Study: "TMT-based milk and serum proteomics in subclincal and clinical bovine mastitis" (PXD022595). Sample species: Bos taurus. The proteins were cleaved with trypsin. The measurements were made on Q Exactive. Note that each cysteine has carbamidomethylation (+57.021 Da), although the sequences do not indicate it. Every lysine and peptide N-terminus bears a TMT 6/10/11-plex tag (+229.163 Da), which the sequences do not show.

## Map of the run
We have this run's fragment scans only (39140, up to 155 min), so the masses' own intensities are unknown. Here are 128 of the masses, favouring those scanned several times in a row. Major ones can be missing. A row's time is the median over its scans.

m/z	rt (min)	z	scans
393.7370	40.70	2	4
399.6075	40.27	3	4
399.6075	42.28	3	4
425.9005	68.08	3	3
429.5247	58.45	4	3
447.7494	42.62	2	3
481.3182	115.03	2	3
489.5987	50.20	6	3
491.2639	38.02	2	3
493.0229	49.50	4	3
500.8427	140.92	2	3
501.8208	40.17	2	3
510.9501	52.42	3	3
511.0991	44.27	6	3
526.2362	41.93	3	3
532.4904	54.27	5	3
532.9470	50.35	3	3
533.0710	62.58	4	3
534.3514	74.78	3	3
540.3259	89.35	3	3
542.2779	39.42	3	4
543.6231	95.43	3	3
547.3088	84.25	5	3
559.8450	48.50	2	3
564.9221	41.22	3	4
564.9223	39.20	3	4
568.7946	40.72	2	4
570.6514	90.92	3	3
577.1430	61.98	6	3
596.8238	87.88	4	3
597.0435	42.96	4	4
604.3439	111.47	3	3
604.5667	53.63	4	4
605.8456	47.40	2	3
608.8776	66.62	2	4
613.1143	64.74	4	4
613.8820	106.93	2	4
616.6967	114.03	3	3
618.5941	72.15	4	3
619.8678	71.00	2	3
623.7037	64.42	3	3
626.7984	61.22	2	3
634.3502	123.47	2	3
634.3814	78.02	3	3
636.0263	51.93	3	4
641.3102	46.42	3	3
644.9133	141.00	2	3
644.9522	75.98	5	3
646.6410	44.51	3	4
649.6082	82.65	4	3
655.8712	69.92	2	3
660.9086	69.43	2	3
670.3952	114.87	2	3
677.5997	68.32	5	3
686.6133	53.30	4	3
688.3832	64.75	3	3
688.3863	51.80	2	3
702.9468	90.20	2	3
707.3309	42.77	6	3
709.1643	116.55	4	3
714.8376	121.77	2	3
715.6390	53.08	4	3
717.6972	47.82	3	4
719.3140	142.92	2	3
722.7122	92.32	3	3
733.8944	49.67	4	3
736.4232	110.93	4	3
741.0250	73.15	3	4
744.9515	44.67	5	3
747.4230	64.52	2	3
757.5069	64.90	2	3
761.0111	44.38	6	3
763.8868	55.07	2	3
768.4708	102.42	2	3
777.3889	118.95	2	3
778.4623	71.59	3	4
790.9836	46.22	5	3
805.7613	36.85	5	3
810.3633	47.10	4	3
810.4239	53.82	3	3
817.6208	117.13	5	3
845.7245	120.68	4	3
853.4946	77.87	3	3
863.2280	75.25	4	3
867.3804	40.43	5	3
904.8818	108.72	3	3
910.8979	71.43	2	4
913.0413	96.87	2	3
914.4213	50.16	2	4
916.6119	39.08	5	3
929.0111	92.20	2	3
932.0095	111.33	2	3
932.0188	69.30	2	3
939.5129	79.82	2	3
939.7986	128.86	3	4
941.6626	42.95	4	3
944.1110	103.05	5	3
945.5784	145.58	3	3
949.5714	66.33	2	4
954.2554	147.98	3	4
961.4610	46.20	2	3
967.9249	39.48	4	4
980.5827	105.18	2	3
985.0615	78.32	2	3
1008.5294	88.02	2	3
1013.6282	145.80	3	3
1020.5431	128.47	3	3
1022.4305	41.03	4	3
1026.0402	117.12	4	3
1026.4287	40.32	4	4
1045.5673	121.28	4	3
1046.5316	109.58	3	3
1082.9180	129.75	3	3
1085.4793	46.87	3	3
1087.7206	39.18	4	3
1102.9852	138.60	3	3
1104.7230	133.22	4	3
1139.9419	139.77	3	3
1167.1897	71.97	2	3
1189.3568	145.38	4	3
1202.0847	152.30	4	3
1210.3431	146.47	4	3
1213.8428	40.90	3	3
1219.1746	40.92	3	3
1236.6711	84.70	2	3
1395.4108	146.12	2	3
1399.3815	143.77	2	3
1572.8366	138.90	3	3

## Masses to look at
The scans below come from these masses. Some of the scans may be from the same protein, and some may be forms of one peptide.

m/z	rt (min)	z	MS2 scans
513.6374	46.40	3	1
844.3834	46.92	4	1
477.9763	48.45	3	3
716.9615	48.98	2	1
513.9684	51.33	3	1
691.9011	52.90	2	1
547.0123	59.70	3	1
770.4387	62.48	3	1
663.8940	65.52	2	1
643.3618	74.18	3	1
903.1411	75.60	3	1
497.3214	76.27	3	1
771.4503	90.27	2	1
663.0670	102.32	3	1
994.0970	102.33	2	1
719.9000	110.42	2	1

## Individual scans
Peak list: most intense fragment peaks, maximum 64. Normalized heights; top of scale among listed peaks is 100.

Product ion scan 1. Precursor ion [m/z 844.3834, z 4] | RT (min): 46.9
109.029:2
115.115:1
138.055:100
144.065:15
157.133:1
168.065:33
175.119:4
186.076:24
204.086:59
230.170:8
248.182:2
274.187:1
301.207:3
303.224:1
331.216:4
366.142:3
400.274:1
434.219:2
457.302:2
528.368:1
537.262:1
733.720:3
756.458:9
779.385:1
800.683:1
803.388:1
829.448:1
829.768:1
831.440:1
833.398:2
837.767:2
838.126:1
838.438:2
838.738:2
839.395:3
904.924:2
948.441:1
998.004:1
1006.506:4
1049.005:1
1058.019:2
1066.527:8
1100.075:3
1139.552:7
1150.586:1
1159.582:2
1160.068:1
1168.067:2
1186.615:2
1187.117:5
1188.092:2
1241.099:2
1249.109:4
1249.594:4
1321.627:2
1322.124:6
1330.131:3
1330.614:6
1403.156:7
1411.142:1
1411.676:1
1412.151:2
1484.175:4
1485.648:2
Labelled peaks: no assignments
Rank 1: unknown

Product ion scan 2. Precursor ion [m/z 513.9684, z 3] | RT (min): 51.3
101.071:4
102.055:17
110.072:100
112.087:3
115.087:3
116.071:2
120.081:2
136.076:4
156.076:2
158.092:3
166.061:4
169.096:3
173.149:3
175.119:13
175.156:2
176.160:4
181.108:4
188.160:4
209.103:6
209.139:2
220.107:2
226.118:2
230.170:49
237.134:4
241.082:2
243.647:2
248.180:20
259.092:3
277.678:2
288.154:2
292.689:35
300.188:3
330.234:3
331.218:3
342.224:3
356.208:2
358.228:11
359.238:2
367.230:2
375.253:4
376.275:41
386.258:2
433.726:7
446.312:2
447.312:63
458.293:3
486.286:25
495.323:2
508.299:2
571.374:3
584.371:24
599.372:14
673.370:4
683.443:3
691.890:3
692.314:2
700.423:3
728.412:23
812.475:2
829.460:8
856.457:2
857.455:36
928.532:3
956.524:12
Labelled peaks:
- 101.071: imm. Q
- 102.055: imm. E
- 110.072: imm. H
- 181.108: int. HA-CO
- 209.103: int. HA
- 209.139: int. VH-CO
- 230.170: whole tag
- 237.134: int. VH
- 241.082: int. EE-H2O
- 259.092: int. EE
- 292.689: y3++
- 330.234: a1+
- 342.224: y4++
- 358.228: b1+
- 376.275: y1+
- 447.312: y2+
- 458.293: a2+
- 486.286: b2+
- 571.374: a3+
- 584.371: y3+
- 599.372: b3+
- 683.443: y4+
- 700.423: a4+
- 728.412: b4+
- 812.475: y5+
- 829.460: a5+
- 857.455: b5+
- 928.532: a6+
- 956.524: b6+
Rank 1: QQLEEVHAK
Est. probability: 0.99
Close rivals: n/a

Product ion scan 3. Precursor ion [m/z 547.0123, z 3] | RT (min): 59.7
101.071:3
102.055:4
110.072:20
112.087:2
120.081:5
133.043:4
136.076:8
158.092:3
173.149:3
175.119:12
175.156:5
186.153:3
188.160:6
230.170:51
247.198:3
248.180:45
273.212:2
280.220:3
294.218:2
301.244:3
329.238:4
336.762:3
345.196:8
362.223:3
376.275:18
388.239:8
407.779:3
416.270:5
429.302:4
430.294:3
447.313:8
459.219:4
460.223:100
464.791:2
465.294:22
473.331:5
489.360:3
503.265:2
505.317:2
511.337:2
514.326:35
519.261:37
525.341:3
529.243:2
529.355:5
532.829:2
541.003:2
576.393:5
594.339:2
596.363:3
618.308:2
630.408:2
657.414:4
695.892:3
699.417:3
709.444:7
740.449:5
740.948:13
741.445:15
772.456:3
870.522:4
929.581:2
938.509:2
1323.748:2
Labelled peaks:
- 136.076: imm. Y
- 230.170: whole tag
- 294.218: b1++
- 376.275: y1+
- 407.779: b3++
- 429.302: y2-H2O+
- 447.313: y2+
- 465.294: b4++
- 529.355: y3-NH3+
- 541.003: precursor-NH3+++
- 596.363: b6++
- 709.444: y4+
- 929.581: b4+
- 938.509: y6+
Rank 1: KINDYVAK selected as M+1
Est. probability: 0.99
Close rivals: n/a

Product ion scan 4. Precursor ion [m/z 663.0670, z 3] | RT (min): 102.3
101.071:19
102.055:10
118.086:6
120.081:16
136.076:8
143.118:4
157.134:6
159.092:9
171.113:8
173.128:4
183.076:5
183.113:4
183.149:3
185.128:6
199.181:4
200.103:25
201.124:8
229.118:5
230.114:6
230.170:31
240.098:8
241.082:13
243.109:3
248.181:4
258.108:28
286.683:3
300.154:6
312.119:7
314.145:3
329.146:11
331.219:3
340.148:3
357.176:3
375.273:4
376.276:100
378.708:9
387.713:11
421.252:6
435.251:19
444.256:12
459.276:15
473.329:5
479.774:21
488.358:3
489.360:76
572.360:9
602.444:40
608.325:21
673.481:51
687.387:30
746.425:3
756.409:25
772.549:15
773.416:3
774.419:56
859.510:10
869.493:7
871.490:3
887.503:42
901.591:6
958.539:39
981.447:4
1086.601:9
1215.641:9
Labelled peaks:
- 101.071: imm. Q
- 102.055: imm. E
- 143.118: int. VA-CO
- 157.134: int. LA-CO
- 171.113: int. VA
- 173.128: int. SL-CO
- 183.113: int. SL-H2O
- 185.128: int. LA
- 200.103: int. AQ
- 201.124: int. SL
- 229.118: int. LD
- 230.114: int. QE-CO
- 230.170: whole tag
- 240.098: int. QE-H2O
- 258.108: int. QE
- 300.154: int. EVA
- 329.146: int. AQE
- 331.219: b1+
- 357.176: int. QLD
- 376.276: y1+
- 459.276: b2+
- 489.360: y2+
- 572.360: b3+
- 602.444: y3+
- 673.481: y4+
- 687.387: b4+
- 746.425: a5+
- 756.409: b5-H2O+
- 772.549: y5+
- 774.419: b5+
- 859.510: a6+
- 869.493: b6-H2O+
- 887.503: b6+
- 901.591: y6+
- 958.539: b7+
- 1086.601: b8+
- 1215.641: b9+
Rank 1: TQLDSLAQEVALLK
Est. probability: 0.99
Close rivals: n/a

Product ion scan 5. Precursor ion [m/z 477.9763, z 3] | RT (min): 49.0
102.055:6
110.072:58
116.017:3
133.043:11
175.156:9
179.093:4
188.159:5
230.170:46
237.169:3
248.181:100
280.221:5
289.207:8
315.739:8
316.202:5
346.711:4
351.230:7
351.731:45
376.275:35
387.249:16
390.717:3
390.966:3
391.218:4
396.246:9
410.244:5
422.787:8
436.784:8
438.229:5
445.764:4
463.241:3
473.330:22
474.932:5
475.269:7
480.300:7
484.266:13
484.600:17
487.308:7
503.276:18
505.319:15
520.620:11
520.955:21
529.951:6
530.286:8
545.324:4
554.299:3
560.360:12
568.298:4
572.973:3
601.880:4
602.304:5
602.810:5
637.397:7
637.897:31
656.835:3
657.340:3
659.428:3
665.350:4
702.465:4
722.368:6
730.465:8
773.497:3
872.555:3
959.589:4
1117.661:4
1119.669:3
Labelled peaks:
- 230.170: whole tag
- 237.169: y2++
- 351.731: b2++
- 376.275: y1+
- 387.249: b3++
- 436.784: b4++
- 473.330: y2+
- 480.300: b5++
- 560.360: y3+
- 659.428: y4+
- 730.465: y5+
- 773.497: b3+
- 872.555: b4+
- 959.589: b5+
Rank 1: KDAVSPK
Est. probability: 0.98
Close rivals: n/a

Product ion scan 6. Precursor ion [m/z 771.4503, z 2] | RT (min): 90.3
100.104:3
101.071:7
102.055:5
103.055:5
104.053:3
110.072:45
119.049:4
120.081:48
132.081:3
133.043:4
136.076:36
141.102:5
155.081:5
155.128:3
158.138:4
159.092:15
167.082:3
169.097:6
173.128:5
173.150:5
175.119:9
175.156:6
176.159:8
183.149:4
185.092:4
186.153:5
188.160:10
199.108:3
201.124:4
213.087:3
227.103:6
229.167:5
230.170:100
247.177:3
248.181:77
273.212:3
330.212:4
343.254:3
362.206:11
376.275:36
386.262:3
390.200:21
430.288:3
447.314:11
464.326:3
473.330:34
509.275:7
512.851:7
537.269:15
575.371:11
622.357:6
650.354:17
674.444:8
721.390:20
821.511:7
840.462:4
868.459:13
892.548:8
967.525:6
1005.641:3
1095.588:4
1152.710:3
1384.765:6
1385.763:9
Labelled peaks:
- 101.071: imm. Q
- 120.081: imm. F
- 133.043: imm. C(cam)
- 230.170: whole tag
- 362.206: a1+
- 376.275: y1+
- 390.200: b1+
- 430.288: y2-NH3+
- 447.314: y2+
- 509.275: a2+
- 537.269: b2+
- 575.371: y3+
- 622.357: a3+
- 650.354: b3+
- 674.444: y4+
- 721.390: b4+
- 821.511: y5+
- 840.462: a5+
- 868.459: b5+
- 892.548: y6+
- 967.525: b6+
- 1005.641: y7+
- 1095.588: b7+
- 1152.710: y8+
Rank 1: CFLAFVQAK
Est. probability: 0.99
Close rivals: n/a

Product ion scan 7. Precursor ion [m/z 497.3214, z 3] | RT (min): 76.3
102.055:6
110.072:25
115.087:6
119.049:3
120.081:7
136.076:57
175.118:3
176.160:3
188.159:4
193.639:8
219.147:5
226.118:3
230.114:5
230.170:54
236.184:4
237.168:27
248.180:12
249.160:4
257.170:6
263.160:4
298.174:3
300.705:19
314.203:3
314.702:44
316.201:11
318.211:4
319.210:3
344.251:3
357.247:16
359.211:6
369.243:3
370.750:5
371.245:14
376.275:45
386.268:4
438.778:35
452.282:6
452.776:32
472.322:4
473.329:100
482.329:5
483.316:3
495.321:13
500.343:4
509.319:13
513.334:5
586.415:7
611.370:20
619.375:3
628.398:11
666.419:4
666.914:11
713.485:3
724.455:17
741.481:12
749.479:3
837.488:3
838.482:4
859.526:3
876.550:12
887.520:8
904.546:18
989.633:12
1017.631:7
Labelled peaks:
- 102.055: imm. E
- 136.076: imm. Y
- 193.639: b1++
- 230.170: whole tag
- 237.168: y2++
- 314.702: b3++
- 371.245: b4++
- 376.275: y1+
- 386.268: b1+
- 452.776: b5++
- 473.329: y2+
- 482.329: b2-NH3+
- 509.319: b6++
- 586.415: y3+
- 611.370: b3-NH3+
- 628.398: b3+
- 713.485: a4+
- 724.455: b4-NH3+
- 741.481: b4+
- 749.479: y4+
- 876.550: a5+
- 887.520: b5-NH3+
- 904.546: b5+
- 989.633: a6+
- 1017.631: b6+
Rank 1: RLELYLPK
Est. probability: 0.99
Close rivals: n/a

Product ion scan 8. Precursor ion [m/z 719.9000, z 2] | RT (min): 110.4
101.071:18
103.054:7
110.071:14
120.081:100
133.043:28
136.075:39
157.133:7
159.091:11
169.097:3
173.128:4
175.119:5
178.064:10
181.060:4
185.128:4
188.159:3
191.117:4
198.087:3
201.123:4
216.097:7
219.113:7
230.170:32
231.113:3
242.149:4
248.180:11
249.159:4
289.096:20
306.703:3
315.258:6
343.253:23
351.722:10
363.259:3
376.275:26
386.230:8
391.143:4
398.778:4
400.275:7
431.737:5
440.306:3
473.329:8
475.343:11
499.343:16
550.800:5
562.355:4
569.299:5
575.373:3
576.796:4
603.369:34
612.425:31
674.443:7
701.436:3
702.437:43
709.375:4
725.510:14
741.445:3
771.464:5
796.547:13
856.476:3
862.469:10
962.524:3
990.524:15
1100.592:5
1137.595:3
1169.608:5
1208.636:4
Labelled peaks:
- 101.071: imm. Q
- 120.081: imm. F
- 133.043: imm. C(cam)
- 136.075: imm. Y
- 230.170: whole tag
- 315.258: a1+
- 343.253: b1+
- 440.306: b2+
- 575.373: a3+
- 603.369: b3+
- 674.443: a4+
- 702.437: b4+
- 862.469: b5+
- 990.524: b6+
- 1137.595: b7+
- 1208.636: b8+
Rank 1: LPYVCQFAIV
Est. probability: 0.90
Close rivals: n/a

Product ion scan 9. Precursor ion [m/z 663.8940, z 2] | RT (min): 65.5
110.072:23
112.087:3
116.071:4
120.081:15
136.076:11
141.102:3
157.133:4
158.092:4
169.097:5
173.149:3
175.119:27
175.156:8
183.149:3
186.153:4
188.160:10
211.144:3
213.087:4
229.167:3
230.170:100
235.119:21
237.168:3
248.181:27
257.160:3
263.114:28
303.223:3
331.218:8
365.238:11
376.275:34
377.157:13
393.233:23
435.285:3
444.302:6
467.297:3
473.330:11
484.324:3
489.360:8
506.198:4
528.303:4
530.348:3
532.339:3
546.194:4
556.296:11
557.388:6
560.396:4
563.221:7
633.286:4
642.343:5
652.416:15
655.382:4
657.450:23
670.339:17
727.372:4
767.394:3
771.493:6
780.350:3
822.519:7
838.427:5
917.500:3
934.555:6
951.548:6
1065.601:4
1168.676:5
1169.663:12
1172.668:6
Labelled peaks:
- 136.076: imm. Y
- 230.170: whole tag
- 365.238: a1+
- 376.275: y1+
- 393.233: b1+
- 489.360: y2+
- 528.303: a2+
- 556.296: b2+
- 642.343: a3+
- 655.382: precursor-NH3++
- 657.450: y4+
- 670.339: b3+
- 771.493: y5+
- 838.427: b5+
- 934.555: y6+
Rank 1: YYNAPLK
Est. probability: 0.55
Close rivals: YYNPALK (confidence 0.40)
These differ by one swap of neighbours.

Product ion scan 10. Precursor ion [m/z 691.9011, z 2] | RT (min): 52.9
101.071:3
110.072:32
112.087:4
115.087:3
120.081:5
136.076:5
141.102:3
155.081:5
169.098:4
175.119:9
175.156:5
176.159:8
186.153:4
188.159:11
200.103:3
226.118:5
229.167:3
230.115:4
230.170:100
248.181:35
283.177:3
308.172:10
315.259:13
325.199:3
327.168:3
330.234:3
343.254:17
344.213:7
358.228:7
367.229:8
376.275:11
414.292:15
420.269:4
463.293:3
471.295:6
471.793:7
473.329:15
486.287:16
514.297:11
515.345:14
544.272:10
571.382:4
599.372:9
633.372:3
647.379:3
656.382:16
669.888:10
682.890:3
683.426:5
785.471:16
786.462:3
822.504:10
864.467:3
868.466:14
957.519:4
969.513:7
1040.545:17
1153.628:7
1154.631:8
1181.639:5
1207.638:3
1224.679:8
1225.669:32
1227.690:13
Labelled peaks:
- 101.071: imm. Q
- 112.087: imm. R-NH3
- 200.103: y2-H2O+
- 226.118: int. PGA
- 230.115: int. GAT
- 230.170: whole tag
- 315.259: a1+
- 325.199: int. PAR
- 327.168: int. PGAT
- 343.254: b1+
- 414.292: b2+
- 420.269: b6++
- 515.345: b3+
- 544.272: y6+
- 647.379: b11++
- 682.890: precursor-H2O++
- 683.426: b5+
- 822.504: b6-NH3+
- 868.466: y9+
- 969.513: y10+
- 1040.545: y11+
Rank 1: LATPARPGATQA
Est. probability: 0.99
Close rivals: n/a

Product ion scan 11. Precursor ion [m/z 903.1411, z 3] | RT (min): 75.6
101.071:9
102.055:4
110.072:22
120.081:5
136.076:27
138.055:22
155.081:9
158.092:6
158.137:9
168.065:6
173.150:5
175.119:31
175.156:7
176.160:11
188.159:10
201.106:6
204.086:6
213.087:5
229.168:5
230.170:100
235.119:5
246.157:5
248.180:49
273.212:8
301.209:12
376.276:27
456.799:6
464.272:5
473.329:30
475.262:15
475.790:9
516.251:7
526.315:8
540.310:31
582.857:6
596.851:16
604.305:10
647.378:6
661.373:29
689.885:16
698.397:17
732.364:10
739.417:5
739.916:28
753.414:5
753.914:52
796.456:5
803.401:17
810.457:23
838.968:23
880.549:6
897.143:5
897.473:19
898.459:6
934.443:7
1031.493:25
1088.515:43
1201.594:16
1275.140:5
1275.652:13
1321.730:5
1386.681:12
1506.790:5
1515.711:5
Labelled peaks:
- 101.071: imm. Q
- 102.055: imm. E
- 136.076: imm. Y
- 155.081: int. GP
- 158.092: y1-NH3+
- 175.119: y1+
- 230.170: whole tag
- 246.157: y2+
- 273.212: a1+
- 301.209: b1+
- 464.272: b2+
- 475.262: y4+
- 475.790: b4++
- 516.251: y9++
- 540.310: b5++
- 596.851: b6++
- 604.305: y5+
- 661.373: b7++
- 689.885: b8++
- 732.364: y6+
- 753.914: b9++
- 803.401: y7+
- 810.457: b10++
- 838.968: b11++
- 897.143: precursor-H2O+++
- 897.473: precursor-NH3+++
- 934.443: y8+
- 1031.493: y9+
- 1088.515: y10+
- 1201.594: y11+
- 1321.730: b7+
- 1386.681: y13+
- 1515.711: y14+
Rank 1: AYKEELEGQLGPMAQETQAR
Est. probability: 0.99
Close rivals: n/a

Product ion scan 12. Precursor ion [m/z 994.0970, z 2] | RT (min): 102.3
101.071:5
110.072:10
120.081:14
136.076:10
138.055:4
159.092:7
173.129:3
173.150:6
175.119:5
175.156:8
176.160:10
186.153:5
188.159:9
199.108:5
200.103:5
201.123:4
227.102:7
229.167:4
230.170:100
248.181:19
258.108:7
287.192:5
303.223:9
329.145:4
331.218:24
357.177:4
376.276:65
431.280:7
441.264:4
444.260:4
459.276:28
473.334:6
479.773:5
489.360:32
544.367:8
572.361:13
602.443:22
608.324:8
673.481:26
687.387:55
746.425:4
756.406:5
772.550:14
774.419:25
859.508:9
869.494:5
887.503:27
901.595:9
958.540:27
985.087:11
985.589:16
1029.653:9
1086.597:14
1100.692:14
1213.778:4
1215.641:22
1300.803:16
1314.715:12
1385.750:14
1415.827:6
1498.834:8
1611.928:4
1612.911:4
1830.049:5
Same neutral mass as scan 4, at another charge and at about the same time. Recurring here: that scan's b8+, b9+, y1+, y2+, y3+, y4+, y5+ and y6+.
Labelled peaks:
- 101.071: imm. Q
- 173.129: int. SL-CO
- 200.103: int. AQ
- 201.123: int. SL
- 230.170: whole tag
- 258.108: int. QE
- 303.223: a1+
- 329.145: int. AQE
- 331.218: b1+
- 357.177: int. QLD
- 376.276: y1+
- 431.280: a2+
- 441.264: b2-H2O+
- 459.276: b2+
- 489.360: y2+
- 544.367: a3+
- 572.361: b3+
- 602.443: y3+
- 673.481: y4+
- 687.387: b4+
- 746.425: a5+
- 756.406: b5-H2O+
- 772.550: y5+
- 774.419: b5+
- 859.508: a6+
- 869.494: b6-H2O+
- 887.503: b6+
- 901.595: y6+
- 958.540: b7+
- 985.087: precursor-H2O++
- 985.589: precursor-NH3++
- 1029.653: y7+
- 1086.597: b8+
- 1100.692: y8+
- 1213.778: y9+
- 1215.641: b9+
- 1300.803: y10+
- 1314.715: b10+
- 1385.750: b11+
- 1415.827: y11+
- 1498.834: b12+
- 1611.928: b13+
Rank 1: TQLDSLAQEVALLK
Est. probability: 0.99
Close rivals: n/a

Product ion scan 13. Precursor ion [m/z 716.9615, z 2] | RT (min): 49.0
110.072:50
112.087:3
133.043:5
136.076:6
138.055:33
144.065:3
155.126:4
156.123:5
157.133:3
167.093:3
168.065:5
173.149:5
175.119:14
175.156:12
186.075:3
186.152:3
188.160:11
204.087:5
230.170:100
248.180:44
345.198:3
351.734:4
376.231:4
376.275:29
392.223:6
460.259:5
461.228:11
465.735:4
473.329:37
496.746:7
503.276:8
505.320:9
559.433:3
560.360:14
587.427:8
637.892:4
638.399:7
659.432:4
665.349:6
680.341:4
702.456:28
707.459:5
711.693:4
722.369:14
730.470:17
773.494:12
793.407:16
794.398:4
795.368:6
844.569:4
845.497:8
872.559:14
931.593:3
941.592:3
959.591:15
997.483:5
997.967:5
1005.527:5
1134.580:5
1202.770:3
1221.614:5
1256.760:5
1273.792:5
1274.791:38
Labelled peaks:
- 230.170: whole tag
- 376.275: y1+
- 473.329: y2+
- 559.433: a1+
- 560.360: y3+
- 587.427: b1+
- 659.432: y4+
- 702.456: b2+
- 707.459: precursor-H2O++
- 730.470: y5+
- 773.494: b3+
- 844.569: a4+
- 845.497: y6+
- 872.559: b4+
- 931.593: a5+
- 941.592: b5-H2O+
- 959.591: b5+
Rank 1: KDAVSPK selected as M+1
Est. probability: 0.99
Close rivals: n/a

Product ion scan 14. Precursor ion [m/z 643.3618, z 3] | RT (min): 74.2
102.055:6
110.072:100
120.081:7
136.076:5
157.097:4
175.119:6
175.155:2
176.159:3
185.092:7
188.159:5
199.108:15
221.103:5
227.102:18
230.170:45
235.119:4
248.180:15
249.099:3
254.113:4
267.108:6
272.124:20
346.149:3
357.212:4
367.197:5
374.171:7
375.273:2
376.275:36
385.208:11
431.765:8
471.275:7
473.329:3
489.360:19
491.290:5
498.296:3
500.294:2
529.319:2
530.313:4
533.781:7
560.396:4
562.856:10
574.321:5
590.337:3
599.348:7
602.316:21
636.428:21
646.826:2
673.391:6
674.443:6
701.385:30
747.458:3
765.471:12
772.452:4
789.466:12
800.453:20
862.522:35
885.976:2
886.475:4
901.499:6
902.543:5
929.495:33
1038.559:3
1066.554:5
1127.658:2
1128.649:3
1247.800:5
Labelled peaks:
- 102.055: imm. E
- 110.072: imm. H
- 120.081: imm. F
- 199.108: int. PE-CO
- 227.102: int. PE
- 230.170: whole tag
- 235.119: int. HP
- 249.099: int. EH-H2O
- 267.108: int. EH
- 374.171: int. PEF
- 376.275: y1+
- 431.765: y5++
- 471.275: b3+
- 489.360: y2+
- 491.290: y6-H2O++
- 500.294: y6++
- 533.781: b8++
- 574.321: a4+
- 602.316: b4+
- 636.428: y3+
- 646.826: b10++
- 673.391: a5+
- 701.385: b5+
- 747.458: y4-H2O+
- 765.471: y4+
- 772.452: a6+
- 800.453: b6+
- 862.522: y5+
- 901.499: a7+
- 929.495: b7+
- 1038.559: a8+
- 1066.554: b8+
Rank 1: PGSMVVEHPEFLK
Est. probability: 0.99
Close rivals: n/a

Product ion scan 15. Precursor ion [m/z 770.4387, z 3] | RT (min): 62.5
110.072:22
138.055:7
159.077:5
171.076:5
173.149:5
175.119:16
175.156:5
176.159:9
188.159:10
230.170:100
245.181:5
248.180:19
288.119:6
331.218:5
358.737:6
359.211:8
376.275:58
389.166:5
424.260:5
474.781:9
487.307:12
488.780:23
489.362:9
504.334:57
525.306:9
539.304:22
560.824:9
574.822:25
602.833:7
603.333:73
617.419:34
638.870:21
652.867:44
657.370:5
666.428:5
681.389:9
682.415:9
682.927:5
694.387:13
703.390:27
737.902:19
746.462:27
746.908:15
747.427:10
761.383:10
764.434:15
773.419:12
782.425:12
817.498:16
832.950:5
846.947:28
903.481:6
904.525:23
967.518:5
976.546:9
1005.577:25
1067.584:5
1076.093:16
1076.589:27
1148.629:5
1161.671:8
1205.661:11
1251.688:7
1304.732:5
Labelled peaks:
- 159.077: int. SA
- 230.170: whole tag
- 288.119: int. SAE
- 331.218: a1+
- 358.737: b2++
- 359.211: b1+
- 376.275: y1+
- 389.166: int. TSAE
- 424.260: b3++
- 487.307: y2-NH3+
- 488.780: b4++
- 504.334: y2+
- 539.304: b5++
- 574.822: b6++
- 603.333: b7++
- 617.419: y3+
- 652.867: b8++
- 694.387: b9-H2O++
- 703.390: b9++
- 737.902: b10-H2O++
- 746.462: y4+
- 746.908: b10++
- 764.434: precursor-H2O+++
- 773.419: b11-H2O++
- 782.425: b11++
- 817.498: y5+
- 846.947: b12++
- 903.481: b13++
- 904.525: y6+
- 967.518: b14++
- 976.546: b4+
- 1005.577: y7+
- 1148.629: b6+
- 1161.671: y9+
- 1205.661: b7+
- 1304.732: b8+
Rank 1: EKMETAGVTSAEIQK
Est. probability: 0.99
Close rivals: n/a

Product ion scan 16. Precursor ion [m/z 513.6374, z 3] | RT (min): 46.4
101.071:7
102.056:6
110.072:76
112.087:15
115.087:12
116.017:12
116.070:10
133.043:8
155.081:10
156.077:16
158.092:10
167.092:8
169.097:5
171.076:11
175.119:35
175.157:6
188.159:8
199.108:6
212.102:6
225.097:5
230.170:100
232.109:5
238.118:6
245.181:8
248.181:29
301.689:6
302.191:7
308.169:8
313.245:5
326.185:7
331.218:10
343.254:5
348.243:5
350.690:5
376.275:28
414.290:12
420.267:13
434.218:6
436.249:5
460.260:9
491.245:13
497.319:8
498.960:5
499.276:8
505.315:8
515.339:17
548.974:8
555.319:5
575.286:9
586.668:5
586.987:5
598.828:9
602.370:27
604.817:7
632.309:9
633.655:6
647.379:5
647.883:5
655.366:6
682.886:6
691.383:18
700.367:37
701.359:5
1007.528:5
Relative to scan 10, this peptide measures about 156.10 Da heavier. Recurring here: scan 10's b1+, b2+, b3+, b6++ and b11++. Shifted by that mass: scan 10's y6+ to 700.367 (y7+ here).
Labelled peaks:
- 101.071: imm. Q
- 112.087: imm. R-NH3
- 158.092: y1-NH3+
- 175.119: y1+
- 230.170: whole tag
- 343.254: b1+
- 350.690: y7++
- 414.290: b2+
- 420.267: b6++
- 515.339: b3+
- 598.828: y12++
- 647.379: b11++
- 647.883: b11++ isotope
- 682.886: b12++
- 700.367: y7+
- 1007.528: y10-NH3+
Rank 1: LATPARPGATQAR
Est. probability: 0.70
Close rivals: n/a

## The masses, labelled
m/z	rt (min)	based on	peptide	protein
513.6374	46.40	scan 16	LATPARPGATQAR (uncertain)	GSN, if the peptide is right
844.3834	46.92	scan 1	unassigned	-
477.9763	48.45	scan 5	KDAVSPK	CLEC3B
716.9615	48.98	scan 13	KDAVSPK selected as M+1	CLEC3B
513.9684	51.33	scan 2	QQLEEVHAK	APOE
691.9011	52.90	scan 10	LATPARPGATQA	GSN
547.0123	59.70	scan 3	KINDYVAK selected as M+1	SERPINA5
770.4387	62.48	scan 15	EKMETAGVTSAEIQK	C8A
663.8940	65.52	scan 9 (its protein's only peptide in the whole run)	YYNAPLK (uncertain)	SUSD1, if the peptide is right (rests on one peptide)
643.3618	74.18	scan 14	PGSMVVEHPEFLK	GSN
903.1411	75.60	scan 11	AYKEELEGQLGPMAQETQAR	APOE
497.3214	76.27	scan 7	RLELYLPK	SERPINA5
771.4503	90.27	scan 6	CFLAFVQAK	CLEC3B
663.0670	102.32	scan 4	TQLDSLAQEVALLK	CLEC3B
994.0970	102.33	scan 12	TQLDSLAQEVALLK	CLEC3B
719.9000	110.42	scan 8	LPYVCQFAIV	CLEC3B

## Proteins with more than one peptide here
- Scans 2 and 11: 2 peptides of Apolipoprotein E (APOE, Q03247). These scans cover residues 90-109 and 251-259 of its 316 residues.
- Scans 3 and 7: 2 peptides of Plasma serine protease inhibitor (SERPINA5, Q9N2I2). These scans cover residues 167-174 and 294-301 of its 404 residues.
- Scans 4, 5, 6, 8, 12 and 13: 4 peptides of Tetranectin (CLEC3B, Q2KIS7). These scans cover residues 36-42, 49-62, 81-89 and 193-202 of its 202 residues.
- Scans 10 and 14: 2 peptides of Gelsolin (GSN, F1N1I6). These scans cover residues 90-101 and 113-125 of its 846 residues. Scan 16 may belong here too.